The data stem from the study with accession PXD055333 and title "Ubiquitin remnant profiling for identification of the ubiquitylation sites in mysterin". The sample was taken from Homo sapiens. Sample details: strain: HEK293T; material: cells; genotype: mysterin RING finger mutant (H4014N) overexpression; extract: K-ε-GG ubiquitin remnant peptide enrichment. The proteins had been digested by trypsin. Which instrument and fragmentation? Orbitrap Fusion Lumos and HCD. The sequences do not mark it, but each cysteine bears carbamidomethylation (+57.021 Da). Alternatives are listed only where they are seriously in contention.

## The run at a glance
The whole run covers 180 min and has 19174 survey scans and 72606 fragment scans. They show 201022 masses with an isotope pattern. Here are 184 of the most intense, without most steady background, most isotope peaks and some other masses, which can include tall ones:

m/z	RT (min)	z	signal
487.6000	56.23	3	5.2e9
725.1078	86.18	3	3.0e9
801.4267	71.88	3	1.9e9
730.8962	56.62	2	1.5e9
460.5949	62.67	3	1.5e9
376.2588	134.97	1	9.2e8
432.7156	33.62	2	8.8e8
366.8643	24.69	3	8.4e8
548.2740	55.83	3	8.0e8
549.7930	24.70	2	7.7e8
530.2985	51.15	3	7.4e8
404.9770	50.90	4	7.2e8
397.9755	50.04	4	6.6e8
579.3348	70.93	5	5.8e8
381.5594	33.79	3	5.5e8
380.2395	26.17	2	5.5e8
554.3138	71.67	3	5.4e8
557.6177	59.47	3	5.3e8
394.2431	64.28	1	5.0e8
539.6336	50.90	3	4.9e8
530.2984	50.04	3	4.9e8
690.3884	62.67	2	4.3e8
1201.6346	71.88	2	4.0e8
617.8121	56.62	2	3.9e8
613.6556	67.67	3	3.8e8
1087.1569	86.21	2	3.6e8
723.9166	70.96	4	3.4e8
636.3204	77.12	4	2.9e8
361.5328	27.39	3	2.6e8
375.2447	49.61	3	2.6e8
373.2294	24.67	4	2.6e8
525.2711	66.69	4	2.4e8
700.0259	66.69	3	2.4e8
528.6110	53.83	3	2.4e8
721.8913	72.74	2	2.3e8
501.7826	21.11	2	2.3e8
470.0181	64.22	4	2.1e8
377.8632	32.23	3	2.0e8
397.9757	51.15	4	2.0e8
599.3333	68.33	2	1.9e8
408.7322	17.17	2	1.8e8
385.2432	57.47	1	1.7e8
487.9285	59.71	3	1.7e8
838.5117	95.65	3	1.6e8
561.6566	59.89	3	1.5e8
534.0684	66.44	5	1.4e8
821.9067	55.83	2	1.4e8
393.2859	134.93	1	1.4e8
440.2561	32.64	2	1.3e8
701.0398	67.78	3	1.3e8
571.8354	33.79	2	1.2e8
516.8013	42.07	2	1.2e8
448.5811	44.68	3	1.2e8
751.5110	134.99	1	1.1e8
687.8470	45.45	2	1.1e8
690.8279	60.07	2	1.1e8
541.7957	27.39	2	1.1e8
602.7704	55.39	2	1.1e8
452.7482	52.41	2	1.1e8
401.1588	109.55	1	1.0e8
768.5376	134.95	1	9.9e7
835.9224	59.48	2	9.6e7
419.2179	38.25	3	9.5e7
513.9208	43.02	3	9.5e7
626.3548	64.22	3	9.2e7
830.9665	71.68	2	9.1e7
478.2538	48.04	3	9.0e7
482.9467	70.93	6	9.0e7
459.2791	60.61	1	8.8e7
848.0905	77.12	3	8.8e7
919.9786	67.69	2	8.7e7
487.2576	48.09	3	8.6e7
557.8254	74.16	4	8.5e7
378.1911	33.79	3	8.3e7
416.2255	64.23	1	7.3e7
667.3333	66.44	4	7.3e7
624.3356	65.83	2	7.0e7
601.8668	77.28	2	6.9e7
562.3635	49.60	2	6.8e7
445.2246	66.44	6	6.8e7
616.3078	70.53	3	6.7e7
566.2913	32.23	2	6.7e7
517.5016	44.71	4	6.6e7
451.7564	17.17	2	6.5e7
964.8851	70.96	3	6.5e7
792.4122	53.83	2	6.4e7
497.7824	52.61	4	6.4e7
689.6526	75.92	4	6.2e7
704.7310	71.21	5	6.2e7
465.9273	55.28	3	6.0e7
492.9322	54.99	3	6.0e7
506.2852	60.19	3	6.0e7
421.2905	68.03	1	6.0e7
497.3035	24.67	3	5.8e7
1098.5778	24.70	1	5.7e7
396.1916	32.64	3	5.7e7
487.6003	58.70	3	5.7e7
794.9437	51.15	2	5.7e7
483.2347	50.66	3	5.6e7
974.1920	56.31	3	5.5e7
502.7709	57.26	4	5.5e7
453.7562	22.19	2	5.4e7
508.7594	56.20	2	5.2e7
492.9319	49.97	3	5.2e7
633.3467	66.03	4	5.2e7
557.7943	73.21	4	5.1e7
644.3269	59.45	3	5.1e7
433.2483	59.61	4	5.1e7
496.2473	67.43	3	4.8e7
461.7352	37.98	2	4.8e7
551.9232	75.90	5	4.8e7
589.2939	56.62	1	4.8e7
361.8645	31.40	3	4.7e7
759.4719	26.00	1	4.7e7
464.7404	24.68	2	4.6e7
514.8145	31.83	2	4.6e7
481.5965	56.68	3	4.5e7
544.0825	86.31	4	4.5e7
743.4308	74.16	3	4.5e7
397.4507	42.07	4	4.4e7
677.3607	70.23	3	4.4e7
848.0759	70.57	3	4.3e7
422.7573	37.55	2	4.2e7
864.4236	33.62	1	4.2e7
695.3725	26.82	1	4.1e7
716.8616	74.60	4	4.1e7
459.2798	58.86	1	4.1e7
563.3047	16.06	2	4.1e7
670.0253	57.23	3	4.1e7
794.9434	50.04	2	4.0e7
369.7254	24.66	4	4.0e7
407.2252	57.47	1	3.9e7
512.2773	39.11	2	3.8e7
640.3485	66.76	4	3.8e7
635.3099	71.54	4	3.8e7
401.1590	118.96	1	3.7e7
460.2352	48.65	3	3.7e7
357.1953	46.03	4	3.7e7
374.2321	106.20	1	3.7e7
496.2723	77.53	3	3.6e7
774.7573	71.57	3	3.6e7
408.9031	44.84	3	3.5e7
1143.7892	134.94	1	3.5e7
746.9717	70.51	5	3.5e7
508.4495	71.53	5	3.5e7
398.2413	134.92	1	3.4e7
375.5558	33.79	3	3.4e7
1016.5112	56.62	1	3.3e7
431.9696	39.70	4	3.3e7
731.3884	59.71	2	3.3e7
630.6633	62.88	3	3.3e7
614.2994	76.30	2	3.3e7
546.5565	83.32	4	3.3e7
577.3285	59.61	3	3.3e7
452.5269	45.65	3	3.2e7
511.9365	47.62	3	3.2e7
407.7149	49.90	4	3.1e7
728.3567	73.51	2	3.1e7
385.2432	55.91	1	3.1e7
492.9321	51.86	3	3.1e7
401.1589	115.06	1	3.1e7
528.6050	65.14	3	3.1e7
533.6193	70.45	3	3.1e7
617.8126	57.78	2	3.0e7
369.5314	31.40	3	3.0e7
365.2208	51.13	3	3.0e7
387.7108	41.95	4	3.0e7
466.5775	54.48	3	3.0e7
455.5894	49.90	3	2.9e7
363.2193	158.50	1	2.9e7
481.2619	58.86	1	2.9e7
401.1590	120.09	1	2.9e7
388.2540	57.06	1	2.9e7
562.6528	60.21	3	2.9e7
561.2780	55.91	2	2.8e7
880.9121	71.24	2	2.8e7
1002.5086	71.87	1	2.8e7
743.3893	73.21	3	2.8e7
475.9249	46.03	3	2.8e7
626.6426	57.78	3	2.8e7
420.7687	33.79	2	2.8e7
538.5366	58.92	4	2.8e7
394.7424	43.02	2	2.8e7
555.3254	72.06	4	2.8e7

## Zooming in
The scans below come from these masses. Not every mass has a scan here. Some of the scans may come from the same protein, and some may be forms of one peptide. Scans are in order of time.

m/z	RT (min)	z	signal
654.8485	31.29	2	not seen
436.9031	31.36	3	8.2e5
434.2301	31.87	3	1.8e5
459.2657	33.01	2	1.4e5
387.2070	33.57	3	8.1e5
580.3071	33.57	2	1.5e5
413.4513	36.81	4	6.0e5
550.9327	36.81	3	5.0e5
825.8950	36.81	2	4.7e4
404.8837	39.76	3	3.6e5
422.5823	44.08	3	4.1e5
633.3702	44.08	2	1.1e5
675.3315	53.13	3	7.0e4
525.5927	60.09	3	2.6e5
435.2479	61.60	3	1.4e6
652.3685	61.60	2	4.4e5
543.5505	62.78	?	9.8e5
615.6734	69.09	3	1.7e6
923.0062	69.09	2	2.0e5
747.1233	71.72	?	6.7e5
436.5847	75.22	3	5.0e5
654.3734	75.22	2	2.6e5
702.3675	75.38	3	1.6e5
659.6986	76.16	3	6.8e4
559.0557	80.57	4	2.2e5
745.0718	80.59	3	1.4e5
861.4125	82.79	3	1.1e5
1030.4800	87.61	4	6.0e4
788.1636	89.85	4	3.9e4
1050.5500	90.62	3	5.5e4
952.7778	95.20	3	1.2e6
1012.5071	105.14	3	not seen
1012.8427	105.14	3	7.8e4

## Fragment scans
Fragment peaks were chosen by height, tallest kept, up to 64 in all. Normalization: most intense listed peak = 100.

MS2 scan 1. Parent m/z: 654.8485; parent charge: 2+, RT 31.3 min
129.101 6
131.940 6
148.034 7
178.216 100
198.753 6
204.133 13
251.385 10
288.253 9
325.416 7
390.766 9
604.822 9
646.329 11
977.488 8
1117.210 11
Sequence: KGK(gg)DSLYAQGK
Est. probability: 40%
Other contenders: K(gg)GKDSLYAQGK 15%; something else 45%
Protein: Large ribosomal subunit protein eL42 (RPL36A, P83881), if the peptide is right
Peak annotations (first sequence): 204.133: y2, 646.329: parent-17(2+), 977.488: b8, 129.101: y1-18

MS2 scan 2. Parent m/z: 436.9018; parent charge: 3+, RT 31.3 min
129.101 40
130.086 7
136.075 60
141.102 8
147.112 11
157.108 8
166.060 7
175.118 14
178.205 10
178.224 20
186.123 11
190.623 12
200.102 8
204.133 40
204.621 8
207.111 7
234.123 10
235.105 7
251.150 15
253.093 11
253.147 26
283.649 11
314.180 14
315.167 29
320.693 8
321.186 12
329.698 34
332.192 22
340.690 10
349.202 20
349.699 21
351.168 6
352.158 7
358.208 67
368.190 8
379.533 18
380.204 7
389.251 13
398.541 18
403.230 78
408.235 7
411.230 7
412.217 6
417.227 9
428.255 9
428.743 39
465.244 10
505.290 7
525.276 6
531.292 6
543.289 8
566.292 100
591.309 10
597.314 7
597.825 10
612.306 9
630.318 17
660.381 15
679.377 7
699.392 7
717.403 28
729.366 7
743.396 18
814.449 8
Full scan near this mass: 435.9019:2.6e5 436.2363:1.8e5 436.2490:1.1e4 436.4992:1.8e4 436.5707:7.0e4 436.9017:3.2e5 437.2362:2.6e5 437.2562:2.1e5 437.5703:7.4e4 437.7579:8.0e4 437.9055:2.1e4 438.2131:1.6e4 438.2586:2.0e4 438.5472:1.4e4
Sequence: K(gg)GKDSLYAQGK
Est. probability: 65%
Other contenders: KGK(gg)DSLYAQGK 35%
Protein: Large ribosomal subunit protein eL42 (RPL36A, P83881)
Peak annotations (first sequence): 566.292: y5, 403.230: y4, 136.075: imm(Y), 204.133: y2, 129.101: y1-18, 315.167: y3-17, 332.192: y3, 743.396: b6, 630.318: b5, 314.180: y3-18, 283.649: y5(2+), 147.112: y1, 186.123: y2-18, 428.255: b3, 612.306: b5-18, 543.289: b4, 679.377: y6, 411.230: b3-17, 130.086: y1-17, 525.276: b4-18

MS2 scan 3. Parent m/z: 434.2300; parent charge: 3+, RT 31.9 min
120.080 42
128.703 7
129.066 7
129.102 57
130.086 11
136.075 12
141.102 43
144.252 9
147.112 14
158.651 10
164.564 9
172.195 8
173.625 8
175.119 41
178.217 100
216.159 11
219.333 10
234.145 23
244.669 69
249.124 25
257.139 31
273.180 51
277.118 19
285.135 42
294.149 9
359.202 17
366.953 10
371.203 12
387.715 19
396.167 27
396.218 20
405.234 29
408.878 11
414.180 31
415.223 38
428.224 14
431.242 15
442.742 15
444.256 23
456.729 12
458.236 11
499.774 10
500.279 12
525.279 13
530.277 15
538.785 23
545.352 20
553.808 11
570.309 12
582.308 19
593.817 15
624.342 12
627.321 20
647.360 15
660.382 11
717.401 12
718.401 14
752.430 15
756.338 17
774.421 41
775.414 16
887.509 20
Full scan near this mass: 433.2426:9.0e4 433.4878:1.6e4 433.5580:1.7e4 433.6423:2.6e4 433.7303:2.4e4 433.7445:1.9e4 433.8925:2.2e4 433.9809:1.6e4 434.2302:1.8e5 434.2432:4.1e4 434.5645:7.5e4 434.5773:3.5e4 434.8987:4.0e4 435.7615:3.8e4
Sequence: HFELGGDK(gg)KR
Est. probability: 60%
Other contenders: HFELGGDKK(gg)R 35%
Protein: Large ribosomal subunit protein eL42 (RPL36A, P83881) (or a close relative)
Peak annotations (first sequence): 273.180: y3(2+), 120.080: imm(F), 285.135: b2, 774.421: y6, 175.119: y1, 257.139: a2, 414.180: b3, 396.167: b3-18, 444.256: y7(2+), 887.509: y7, 545.352: y3, 387.715: y6(2+), 582.308: y9(2+), 359.202: y5(2+), 756.338: b7, 428.224: parent-18(3+), 500.279: y8-18(2+) M+1, 717.401: y5, 660.382: y4, 499.774: y8-18(2+)

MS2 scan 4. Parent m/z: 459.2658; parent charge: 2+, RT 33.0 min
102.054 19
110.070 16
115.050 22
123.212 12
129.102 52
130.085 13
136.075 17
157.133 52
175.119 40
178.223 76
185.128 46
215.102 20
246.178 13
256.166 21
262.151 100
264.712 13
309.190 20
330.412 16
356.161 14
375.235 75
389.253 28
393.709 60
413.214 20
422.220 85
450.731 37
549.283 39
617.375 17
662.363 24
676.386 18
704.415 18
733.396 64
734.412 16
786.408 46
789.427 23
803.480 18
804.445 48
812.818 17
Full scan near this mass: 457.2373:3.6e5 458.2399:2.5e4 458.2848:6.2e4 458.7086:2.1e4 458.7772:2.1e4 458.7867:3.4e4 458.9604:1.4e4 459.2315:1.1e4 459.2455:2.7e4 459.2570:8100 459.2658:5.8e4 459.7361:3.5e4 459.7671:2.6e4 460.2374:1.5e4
Sequence: LAALCK(gg)K
Est. probability: 99%
Protein: Alpha-taxilin (TXLNA, P40222) (or a close relative)
Peak annotations: 733.396: y5, 157.133: a2, 129.102: y1-18, 804.445: y6, 185.128: b2, 549.283: y3, 389.253: y2, 662.363: y4, 256.166: b3, 130.085: y1-17

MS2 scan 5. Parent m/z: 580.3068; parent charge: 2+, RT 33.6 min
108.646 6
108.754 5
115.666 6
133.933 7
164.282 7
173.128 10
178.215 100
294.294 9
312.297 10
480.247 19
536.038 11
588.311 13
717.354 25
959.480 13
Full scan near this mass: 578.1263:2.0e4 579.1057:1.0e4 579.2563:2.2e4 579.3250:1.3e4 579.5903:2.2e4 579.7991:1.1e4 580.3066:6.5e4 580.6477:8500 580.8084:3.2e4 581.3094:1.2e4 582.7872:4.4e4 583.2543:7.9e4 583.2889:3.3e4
Sequence: SLK(gg)EEGVQR
Est. probability: 90%
Protein: Alpha-taxilin (TXLNA, P40222)
Peak annotations: 717.354: y6, 480.247: y7(2+), 959.480: y7, 588.311: y5, 173.128: a2

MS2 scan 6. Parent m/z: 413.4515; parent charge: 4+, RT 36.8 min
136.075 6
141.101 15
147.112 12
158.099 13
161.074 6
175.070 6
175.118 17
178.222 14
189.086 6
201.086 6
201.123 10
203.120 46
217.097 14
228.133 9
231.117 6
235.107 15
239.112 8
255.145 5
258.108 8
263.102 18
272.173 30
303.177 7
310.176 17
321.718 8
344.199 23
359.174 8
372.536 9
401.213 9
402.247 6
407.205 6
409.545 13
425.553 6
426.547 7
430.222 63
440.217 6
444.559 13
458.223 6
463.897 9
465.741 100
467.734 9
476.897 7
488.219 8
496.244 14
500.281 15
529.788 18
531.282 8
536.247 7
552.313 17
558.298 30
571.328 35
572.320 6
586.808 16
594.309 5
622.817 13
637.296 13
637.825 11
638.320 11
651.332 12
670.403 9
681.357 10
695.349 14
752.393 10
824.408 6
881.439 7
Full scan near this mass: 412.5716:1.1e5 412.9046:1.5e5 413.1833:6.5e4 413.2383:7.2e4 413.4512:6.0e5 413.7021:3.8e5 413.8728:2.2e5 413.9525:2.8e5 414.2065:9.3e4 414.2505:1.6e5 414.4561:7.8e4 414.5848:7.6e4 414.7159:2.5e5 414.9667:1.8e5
Sequence: FDSEK(gg)AGDREVQR
Est. probability: 99%
Protein: 26S proteasome regulatory subunit 6A (PSMC3, P17980)
Peak annotations: 465.741: y8(2+), 430.222: y7(2+), 344.199: y5(2+), 263.102: b2, 175.118: y1, 586.808: y9(2+), 235.107: a2, 651.332: y10(2+), 531.282: y4, 303.177: y2, 402.247: y3

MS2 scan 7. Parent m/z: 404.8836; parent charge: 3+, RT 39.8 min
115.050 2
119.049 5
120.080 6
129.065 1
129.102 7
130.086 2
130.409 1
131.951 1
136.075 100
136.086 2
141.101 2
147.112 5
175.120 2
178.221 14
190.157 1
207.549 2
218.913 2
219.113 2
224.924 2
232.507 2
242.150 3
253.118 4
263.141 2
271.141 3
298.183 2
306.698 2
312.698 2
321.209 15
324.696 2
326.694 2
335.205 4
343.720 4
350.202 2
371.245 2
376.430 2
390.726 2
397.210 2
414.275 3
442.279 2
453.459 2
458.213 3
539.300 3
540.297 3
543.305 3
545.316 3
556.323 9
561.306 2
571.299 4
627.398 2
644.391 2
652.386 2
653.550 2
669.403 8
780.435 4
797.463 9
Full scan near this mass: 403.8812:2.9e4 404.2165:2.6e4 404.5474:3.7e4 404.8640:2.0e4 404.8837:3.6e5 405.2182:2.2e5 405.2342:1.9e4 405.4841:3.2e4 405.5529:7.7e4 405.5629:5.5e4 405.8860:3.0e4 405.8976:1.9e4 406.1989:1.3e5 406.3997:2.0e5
Sequence: KK(gg)ANLQYYA
Est. probability: 75%
Other contenders: K(gg)KANLQYYA 25%
Protein: 26S proteasome regulatory subunit 6A (PSMC3, P17980)
Peak annotations (first sequence): 136.075: imm(Y), 797.463: b6, 556.323: b4, 669.403: b5, 780.435: b6-17, 335.205: b5(2+), 253.118: y2, 242.150: internal-LQ, 414.275: a3, 539.300: b4-17, 390.726: b6-17(2+), 442.279: b3, 652.386: b5-17, 326.694: b5-17(2+), 371.245: b2

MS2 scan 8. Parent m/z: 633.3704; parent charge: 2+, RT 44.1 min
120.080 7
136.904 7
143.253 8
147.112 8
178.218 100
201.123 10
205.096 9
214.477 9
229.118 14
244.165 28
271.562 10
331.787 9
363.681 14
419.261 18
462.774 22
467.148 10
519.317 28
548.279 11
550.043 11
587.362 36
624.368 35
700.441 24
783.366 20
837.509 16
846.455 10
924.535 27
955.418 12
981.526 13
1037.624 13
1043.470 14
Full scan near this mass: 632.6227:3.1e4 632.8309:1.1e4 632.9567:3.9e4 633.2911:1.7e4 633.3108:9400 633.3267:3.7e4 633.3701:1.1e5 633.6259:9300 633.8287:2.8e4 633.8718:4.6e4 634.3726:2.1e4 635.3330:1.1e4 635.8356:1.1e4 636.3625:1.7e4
Sequence: EVISHIGK(gg)LR
Est. probability: 99%
Protein: Syntaxin-18 (STX18, Q9P2W9)
Peak annotations: 587.362: y4, 624.368: parent-18(2+), 519.317: y8(2+), 924.535: y7, 700.441: y5, 462.774: y7(2+), 419.261: y6(2+), 837.509: y6, 229.118: b2, 1037.624: y8, 548.279: b5-18, 201.123: a2

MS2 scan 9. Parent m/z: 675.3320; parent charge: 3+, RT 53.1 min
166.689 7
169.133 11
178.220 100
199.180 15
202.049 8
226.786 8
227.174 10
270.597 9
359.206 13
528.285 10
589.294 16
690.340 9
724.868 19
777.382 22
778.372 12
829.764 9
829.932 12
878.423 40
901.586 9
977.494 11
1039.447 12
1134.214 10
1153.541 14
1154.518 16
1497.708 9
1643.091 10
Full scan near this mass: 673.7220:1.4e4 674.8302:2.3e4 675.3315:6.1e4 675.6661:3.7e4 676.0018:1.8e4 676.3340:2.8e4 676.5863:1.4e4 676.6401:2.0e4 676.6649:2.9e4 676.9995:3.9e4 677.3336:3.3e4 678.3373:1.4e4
Sequence: LLCGK(gg)ETMVTSTTEPSR
Est. probability: 90%
Protein: Glucosidase 2 subunit beta (PRKCSH, P14314)
Peak annotations: 878.423: y8, 777.382: y7, 589.294: y5, 199.180: a2, 359.206: y3, 977.494: y9, 227.174: b2, 690.340: y6

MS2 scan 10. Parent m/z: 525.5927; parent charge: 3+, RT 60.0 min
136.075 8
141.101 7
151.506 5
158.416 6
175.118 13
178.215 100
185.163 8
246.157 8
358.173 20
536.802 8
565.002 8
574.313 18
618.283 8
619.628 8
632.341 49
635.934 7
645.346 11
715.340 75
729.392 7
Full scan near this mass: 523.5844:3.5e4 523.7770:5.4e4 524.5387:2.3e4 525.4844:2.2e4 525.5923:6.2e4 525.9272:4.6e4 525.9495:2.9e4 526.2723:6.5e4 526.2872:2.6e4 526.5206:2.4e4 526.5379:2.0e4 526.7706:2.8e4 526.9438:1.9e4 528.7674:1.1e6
Sequence: K(gg)IEFPMPNEEAR
Est. probability: 99%
Protein: 26S proteasome regulatory subunit 6A (PSMC3, P17980)
Peak annotations: 715.340: y6, 632.341: b4, 358.173: y6(2+), 175.118: y1, 246.157: y2, 618.283: y5, 729.392: b5

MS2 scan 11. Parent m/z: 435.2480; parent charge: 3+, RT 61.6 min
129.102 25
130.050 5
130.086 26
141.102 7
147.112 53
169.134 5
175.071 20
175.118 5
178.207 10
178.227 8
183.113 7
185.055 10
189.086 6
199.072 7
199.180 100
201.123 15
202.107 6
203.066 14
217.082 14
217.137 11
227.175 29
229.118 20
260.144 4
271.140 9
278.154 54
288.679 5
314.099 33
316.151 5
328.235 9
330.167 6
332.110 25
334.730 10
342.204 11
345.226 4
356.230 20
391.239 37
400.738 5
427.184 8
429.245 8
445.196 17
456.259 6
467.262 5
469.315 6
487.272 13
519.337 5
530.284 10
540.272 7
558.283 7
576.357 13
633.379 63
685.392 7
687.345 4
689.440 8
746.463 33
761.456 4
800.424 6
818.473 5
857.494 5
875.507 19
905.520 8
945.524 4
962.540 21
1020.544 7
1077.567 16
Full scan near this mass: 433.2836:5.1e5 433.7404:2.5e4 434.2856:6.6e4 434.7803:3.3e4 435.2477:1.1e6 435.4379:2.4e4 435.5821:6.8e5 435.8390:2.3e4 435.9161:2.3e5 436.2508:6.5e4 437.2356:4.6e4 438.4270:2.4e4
Sequence: LLDSEIK(gg)IMK
Est. probability: 99%
Protein: 26S proteasome regulatory subunit 6A (PSMC3, P17980)
Peak annotations: 199.180: a2, 633.379: y4, 278.154: y2, 147.112: y1, 391.239: y3, 314.099: internal-DSE-18, 746.463: y5, 227.175: b2, 130.086: y1-17, 129.102: y1-18, 332.110: internal-DSE, 962.540: y7, 356.230: internal-IK(gg), 229.118: internal-LD, 175.071: internal-DS-28, 875.507: y6, 445.196: internal-LDSE, 1077.567: y8, 201.123: internal-LD-28, 217.082: internal-SE, 203.066: internal-DS, 487.272: internal-K(gg)IM, 342.204: b3, 185.055: internal-DS-18, 530.284: y8-18(2+), 328.235: internal-IK(gg)-28, 429.245: parent-18(3+), 558.283: b5, 199.072: internal-SE-18, 540.272: b5-18, 330.167: internal-SEI, 469.315: internal-IK(gg)I, 189.086: internal-SE-28, 857.494: y6-18, 316.151: internal-LDS, 260.144: y2-18

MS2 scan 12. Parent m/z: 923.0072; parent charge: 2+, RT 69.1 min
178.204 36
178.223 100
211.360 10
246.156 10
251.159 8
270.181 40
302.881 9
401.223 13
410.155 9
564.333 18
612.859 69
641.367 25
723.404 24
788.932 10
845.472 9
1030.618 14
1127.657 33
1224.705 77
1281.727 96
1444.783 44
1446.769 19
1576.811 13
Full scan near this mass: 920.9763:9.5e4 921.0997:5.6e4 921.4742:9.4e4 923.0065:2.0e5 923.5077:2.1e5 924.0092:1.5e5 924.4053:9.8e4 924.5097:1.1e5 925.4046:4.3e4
Sequence: GVLMYGPPGTGK(gg)TLLAR
Est. probability: 90%
Protein: 26S proteasome regulatory subunit 6A (PSMC3, P17980)
Peak annotations: 1281.727: y12, 1224.705: y11, 612.859: y11(2+), 1444.783: y13, 270.181: b3, 1127.657: y10, 641.367: y12(2+), 564.333: y10(2+), 401.223: b4, 246.156: y2

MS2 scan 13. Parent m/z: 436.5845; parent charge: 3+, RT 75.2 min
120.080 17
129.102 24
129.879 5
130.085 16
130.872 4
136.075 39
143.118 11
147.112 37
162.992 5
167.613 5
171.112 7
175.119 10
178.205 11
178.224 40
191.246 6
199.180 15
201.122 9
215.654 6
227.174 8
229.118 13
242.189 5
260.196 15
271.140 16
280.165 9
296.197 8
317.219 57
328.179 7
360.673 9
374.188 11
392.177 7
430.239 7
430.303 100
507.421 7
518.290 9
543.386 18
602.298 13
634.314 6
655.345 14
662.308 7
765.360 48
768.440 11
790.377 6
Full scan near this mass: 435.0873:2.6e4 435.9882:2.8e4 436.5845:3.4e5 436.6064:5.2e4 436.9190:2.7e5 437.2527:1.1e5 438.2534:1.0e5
Sequence: MK(gg)LDYILGLK
Est. probability: 99%
Protein: Small ribosomal subunit protein uS4 (RPS9, P46781)
Peak annotations: 430.303: y4, 317.219: y3, 765.360: b5, 136.075: imm(Y), 147.112: y1, 129.102: y1-18, 543.386: y5, 130.085: y1-17, 260.196: y2, 199.180: internal-IL-28, 602.298: b4, 229.118: internal-LD, 374.188: b2, 143.118: internal-LG-28, 201.122: internal-LD-28, 227.174: internal-IL, 171.112: internal-LG, 215.654: y4(2+), 242.189: y2-18

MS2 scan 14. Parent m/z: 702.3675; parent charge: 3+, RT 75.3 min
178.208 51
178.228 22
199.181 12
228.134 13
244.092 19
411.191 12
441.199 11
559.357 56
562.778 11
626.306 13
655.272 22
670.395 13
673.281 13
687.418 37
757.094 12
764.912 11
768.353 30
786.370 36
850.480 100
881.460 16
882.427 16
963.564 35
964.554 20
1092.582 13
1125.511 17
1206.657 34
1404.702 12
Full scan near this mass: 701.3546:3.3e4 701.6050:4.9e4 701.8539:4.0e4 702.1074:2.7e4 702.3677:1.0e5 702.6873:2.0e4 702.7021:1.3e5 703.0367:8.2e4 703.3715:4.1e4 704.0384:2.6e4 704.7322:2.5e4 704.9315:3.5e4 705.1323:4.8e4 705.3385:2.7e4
Sequence: QTEQADLINELYQGK(gg)LK
Est. probability: 90%
Protein: Ubiquitin carboxyl-terminal hydrolase 47 (USP47, Q96K76)
Peak annotations: 850.480: y6, 559.357: y4, 687.418: y5, 786.370: b7, 963.564: y7, 1206.657: y9, 768.353: b7-18, 655.272: b6-18, 244.092: internal-NE, 1125.511: b10-17, 882.427: b8-17, 670.395: y5-17, 673.281: b6, 228.134: internal-IN

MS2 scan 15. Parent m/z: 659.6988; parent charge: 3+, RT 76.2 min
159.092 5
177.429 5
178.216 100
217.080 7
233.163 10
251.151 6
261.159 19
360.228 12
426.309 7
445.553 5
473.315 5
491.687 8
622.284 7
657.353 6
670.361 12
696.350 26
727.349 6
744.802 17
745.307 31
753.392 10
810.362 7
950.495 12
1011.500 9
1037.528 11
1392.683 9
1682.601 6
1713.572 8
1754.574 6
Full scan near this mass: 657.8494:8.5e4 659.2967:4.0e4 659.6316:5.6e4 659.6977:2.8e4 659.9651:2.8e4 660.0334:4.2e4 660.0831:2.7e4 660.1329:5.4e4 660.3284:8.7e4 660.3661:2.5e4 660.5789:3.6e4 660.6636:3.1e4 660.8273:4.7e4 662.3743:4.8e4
Sequence: LFVLLPEQSPVSYSK(gg)R
Est. probability: 90%
Protein: Ubiquitin carboxyl-terminal hydrolase 47 (USP47, Q96K76)
Peak annotations: 696.350: y11(2+), 261.159: b2, 950.495: y7, 360.228: b3, 1037.528: y8, 233.163: a2, 473.315: b4

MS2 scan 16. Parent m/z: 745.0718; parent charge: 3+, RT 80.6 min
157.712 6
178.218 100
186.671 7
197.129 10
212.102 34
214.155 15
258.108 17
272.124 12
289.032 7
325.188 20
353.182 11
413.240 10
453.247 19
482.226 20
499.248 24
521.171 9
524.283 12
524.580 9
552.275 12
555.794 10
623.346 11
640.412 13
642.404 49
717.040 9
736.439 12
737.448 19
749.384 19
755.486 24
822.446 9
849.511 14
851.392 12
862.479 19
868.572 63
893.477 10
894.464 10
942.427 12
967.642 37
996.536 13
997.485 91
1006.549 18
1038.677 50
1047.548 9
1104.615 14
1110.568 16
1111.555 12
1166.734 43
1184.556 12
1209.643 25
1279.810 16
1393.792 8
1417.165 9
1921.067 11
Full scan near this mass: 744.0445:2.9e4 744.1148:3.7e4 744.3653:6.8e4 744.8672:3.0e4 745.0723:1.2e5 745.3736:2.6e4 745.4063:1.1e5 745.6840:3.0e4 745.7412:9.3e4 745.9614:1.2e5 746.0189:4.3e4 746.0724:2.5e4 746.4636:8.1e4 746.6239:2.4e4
Sequence: QIQELVEAIVLPMNHK(gg)EK
Est. probability: 90%
Protein: 26S proteasome regulatory subunit 6A (PSMC3, P17980)
Peak annotations: 997.485: y7, 1209.643: y9, 499.248: b4, 482.226: b4-17, 1006.549: b9-18, 1110.568: y8, 214.155: a2, 996.536: y16(2+), 353.182: b3-17, 555.794: y8(2+), 894.464: b8-17, 413.240: internal-LVEA, 893.477: b8-18, 822.446: b7-18

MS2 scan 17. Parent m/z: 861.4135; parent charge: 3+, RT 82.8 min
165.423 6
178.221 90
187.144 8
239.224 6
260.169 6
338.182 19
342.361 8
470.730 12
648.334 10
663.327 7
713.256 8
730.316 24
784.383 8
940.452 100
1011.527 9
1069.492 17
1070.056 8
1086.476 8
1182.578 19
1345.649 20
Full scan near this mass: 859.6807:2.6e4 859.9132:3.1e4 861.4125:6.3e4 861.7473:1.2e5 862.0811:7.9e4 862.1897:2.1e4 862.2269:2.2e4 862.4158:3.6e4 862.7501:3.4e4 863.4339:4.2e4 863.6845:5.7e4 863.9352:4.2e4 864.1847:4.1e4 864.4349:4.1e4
Sequence: LTGTAIDCYK(gg)YLEPLYNDYR
Est. probability: 90%
Protein: Pre-mRNA-splicing factor 38A (PRPF38A, Q8NAV1)
Peak annotations: 940.452: y7, 730.316: y5, 1345.649: y10, 1182.578: y9, 338.182: y2, 1069.492: y8, 470.730: y7(2+), 648.334: internal-K(gg)YLE, 187.144: a2

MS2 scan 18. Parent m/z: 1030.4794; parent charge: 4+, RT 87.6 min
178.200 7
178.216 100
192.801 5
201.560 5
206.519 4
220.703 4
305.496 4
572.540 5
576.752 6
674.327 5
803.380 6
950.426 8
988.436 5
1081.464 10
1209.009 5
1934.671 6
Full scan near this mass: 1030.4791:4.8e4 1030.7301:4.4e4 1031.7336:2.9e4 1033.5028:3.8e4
Sequence: ILAETQPELGTWGDGK(gg)GEDELSPEEIQMFEQENQR isolated at M+1
Est. probability: 60%
Other contenders: something else 40%
Protein: Syntaxin-18 (STX18, Q9P2W9), if the peptide is right
Peak annotations: 1081.464: y8, 950.426: y7, 674.327: y5

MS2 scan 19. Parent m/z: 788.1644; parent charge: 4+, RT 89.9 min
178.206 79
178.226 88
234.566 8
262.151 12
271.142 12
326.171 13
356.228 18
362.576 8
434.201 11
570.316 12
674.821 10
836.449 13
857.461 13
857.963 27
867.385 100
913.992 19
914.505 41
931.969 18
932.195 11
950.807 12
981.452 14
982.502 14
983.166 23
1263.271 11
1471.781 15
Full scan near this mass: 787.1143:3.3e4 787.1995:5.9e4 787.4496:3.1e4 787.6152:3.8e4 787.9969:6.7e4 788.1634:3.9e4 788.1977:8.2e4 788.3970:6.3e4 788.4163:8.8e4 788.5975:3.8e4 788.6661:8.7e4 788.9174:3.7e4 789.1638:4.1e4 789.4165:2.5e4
Sequence: LK(gg)PGDLVGVNKDSYLILETLPTEYDSR
Est. probability: 55%
Other contenders: something else 45%
Protein: 26S proteasome regulatory subunit 6A (PSMC3, P17980), if the peptide is right
Peak annotations: 867.385: y7, 913.992: b16(2+), 356.228: b2, 857.461: b15(2+), 262.151: y2, 271.142: internal-GVN, 434.201: y7(2+)

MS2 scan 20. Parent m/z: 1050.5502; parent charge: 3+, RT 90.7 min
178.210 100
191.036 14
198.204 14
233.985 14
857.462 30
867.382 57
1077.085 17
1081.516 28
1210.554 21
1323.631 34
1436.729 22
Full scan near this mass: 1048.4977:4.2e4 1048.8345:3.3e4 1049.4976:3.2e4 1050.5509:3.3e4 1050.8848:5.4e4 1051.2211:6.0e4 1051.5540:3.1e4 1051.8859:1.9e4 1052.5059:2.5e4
Sequence: LKPGDLVGVNK(gg)DSYLILETLPTEYDSR
Est. probability: 35%
Other contenders: LK(gg)PGDLVGVNKDSYLILETLPTEYDSR 25%; something else 40%
Protein: 26S proteasome regulatory subunit 6A (PSMC3, P17980), if the peptide is right
Peak annotations (first sequence): 867.382: y7, 1323.631: y11, 857.462: b15(2+), 1081.516: y9, 1436.729: y12, 1210.554: y10, 1077.085: b19-17(2+)

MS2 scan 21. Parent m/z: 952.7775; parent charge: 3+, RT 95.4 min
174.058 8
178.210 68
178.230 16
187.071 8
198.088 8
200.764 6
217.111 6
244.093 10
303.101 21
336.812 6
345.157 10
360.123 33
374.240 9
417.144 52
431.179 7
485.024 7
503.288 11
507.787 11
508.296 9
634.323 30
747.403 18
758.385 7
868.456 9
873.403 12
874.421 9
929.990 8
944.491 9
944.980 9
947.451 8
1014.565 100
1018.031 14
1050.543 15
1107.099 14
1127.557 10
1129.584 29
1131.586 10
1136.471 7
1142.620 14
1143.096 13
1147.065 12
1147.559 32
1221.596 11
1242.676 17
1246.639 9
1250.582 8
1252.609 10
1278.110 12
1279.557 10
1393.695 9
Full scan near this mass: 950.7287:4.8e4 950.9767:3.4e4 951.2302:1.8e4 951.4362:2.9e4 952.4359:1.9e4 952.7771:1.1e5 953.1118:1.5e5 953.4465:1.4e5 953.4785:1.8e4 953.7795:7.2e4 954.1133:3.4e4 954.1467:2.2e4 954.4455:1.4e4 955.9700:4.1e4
Sequence: (ac)-MEGGFGSDFGGSGSGK(gg)LDPGLIMEQVK
Est. probability: 90%
Protein: Mitochondrial import inner membrane translocase subunit Tim13 (TIMM13, Q9Y5L4)
Peak annotations: 1014.565: y9, 417.144: b4, 360.123: b3, 1147.559: y22(2+) M+1, 634.323: y5, 1129.584: y10, 303.101: b2, 747.403: y6, 1242.676: y11, 1147.065: y22(2+), 507.787: y9(2+), 244.093: internal-EGG, 374.240: y3, 187.071: internal-EG, 174.058: b1

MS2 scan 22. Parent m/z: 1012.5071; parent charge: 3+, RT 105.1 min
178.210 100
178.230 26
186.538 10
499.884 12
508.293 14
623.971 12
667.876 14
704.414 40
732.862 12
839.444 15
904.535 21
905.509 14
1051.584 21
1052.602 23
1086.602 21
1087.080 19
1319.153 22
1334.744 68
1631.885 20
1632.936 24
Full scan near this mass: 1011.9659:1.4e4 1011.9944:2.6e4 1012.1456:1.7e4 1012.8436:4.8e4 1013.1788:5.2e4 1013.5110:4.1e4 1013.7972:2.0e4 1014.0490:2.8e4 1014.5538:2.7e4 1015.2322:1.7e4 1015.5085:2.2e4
Sequence: MDMWSVNPSNK(gg)PSLPSVFSLPVSVFR
Est. probability: 90%
Protein: Rotatin (RTTN, Q86VV8)
Peak annotations: 1334.744: y12, 704.414: y6, 1086.602: y19(2+), 1051.584: y9, 904.535: y8, 1631.885: y15, 667.876: y12(2+), 508.293: y4

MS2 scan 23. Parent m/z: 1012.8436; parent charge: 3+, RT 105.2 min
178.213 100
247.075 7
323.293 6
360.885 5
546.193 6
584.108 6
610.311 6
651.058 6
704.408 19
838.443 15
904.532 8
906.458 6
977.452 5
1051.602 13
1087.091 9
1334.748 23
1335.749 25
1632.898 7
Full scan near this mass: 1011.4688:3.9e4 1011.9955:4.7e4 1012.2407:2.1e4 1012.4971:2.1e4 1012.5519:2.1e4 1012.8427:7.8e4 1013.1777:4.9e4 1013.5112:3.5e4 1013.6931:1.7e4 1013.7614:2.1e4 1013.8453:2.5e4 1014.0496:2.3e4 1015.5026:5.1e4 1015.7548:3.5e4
Sequence: MDMWSVNPSNK(gg)PSLPSVFSLPVSVFR isolated at M+1
Est. probability: 55%
Other contenders: something else 45%
Protein: Rotatin (RTTN, Q86VV8), if the peptide is right
Peak annotations: 1335.749: y12 M+1, 1334.748: y12, 704.408: y6, 1051.602: y9, 904.532: y8, 247.075: b2, 546.193: b4-18

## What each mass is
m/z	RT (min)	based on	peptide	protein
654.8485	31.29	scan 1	KGK(gg)DSLYAQGK (only a guess)	RPL36A, if the peptide is right
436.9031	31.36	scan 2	K(gg)GKDSLYAQGK (site uncertain)	RPL36A
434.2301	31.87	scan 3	HFELGGDK(gg)KR (site uncertain)	RPL36A (or a close relative)
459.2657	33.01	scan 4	LAALCK(gg)K	TXLNA (or a close relative)
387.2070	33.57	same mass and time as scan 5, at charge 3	SLK(gg)EEGVQR	TXLNA
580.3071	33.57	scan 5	SLK(gg)EEGVQR	TXLNA
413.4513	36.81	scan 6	FDSEK(gg)AGDREVQR	PSMC3
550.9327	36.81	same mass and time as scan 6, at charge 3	FDSEK(gg)AGDREVQR	PSMC3
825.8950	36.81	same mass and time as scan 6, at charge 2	FDSEK(gg)AGDREVQR	PSMC3
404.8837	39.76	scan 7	KK(gg)ANLQYYA (site uncertain)	PSMC3
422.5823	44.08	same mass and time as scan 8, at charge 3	EVISHIGK(gg)LR	STX18
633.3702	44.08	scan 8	EVISHIGK(gg)LR	STX18
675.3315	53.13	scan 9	LLCGK(gg)ETMVTSTTEPSR	PRKCSH
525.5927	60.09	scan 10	K(gg)IEFPMPNEEAR	PSMC3
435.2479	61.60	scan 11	LLDSEIK(gg)IMK	PSMC3
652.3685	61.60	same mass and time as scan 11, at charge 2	LLDSEIK(gg)IMK	PSMC3
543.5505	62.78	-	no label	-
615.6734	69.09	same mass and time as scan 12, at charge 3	GVLMYGPPGTGK(gg)TLLAR	PSMC3
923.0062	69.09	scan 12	GVLMYGPPGTGK(gg)TLLAR	PSMC3
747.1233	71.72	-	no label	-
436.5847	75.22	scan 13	MK(gg)LDYILGLK	RPS9
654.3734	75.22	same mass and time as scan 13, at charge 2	MK(gg)LDYILGLK	RPS9
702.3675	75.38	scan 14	QTEQADLINELYQGK(gg)LK	USP47
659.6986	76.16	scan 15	LFVLLPEQSPVSYSK(gg)R	USP47
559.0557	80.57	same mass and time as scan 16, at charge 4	QIQELVEAIVLPMNHK(gg)EK	PSMC3
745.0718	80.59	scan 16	QIQELVEAIVLPMNHK(gg)EK	PSMC3
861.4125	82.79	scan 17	LTGTAIDCYK(gg)YLEPLYNDYR	PRPF38A
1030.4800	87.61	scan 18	ILAETQPELGTWGDGK(gg)GEDELSPEEIQMFEQENQR isolated at M+1 (uncertain)	STX18, if the peptide is right
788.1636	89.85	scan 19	LK(gg)PGDLVGVNKDSYLILETLPTEYDSR (uncertain)	PSMC3, if the peptide is right
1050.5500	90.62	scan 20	LKPGDLVGVNK(gg)DSYLILETLPTEYDSR (only a guess)	PSMC3, if the peptide is right
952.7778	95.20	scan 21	(ac)-MEGGFGSDFGGSGSGK(gg)LDPGLIMEQVK	TIMM13
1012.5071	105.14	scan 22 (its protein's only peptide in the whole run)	MDMWSVNPSNK(gg)PSLPSVFSLPVSVFR	RTTN (rests on one peptide)
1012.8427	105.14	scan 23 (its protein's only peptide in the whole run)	MDMWSVNPSNK(gg)PSLPSVFSLPVSVFR isolated at M+1 (uncertain)	RTTN, if the peptide is right (rests on one peptide)

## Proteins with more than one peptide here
- Scans 2 and 3: 2 peptides of Large ribosomal subunit protein eL42 (RPL36A, P83881). These scans cover residues 28-38 and 90-99 of its 106 residues. 1 of the peptides could also come from a close relative. Scan 1 may belong here too.
- Scans 4 and 5: 2 peptides of Alpha-taxilin (TXLNA, P40222). These scans cover residues 189-195 and 254-262 of its 546 residues. 1 of the peptides could also come from a close relative.
- Scans 6, 7, 10, 11, 12 and 16: 6 peptides of 26S proteasome regulatory subunit 6A (PSMC3, P17980). These scans cover residues 47-56, 194-211, 222-238, 296-308, 351-362 and 431-439 of its 439 residues. Scans 19 and 20 may belong here too.
- Scans 14 and 15: 2 peptides of Ubiquitin carboxyl-terminal hydrolase 47 (USP47, Q96K76). These scans cover residues 290-306 and 824-839 of its 1375 residues.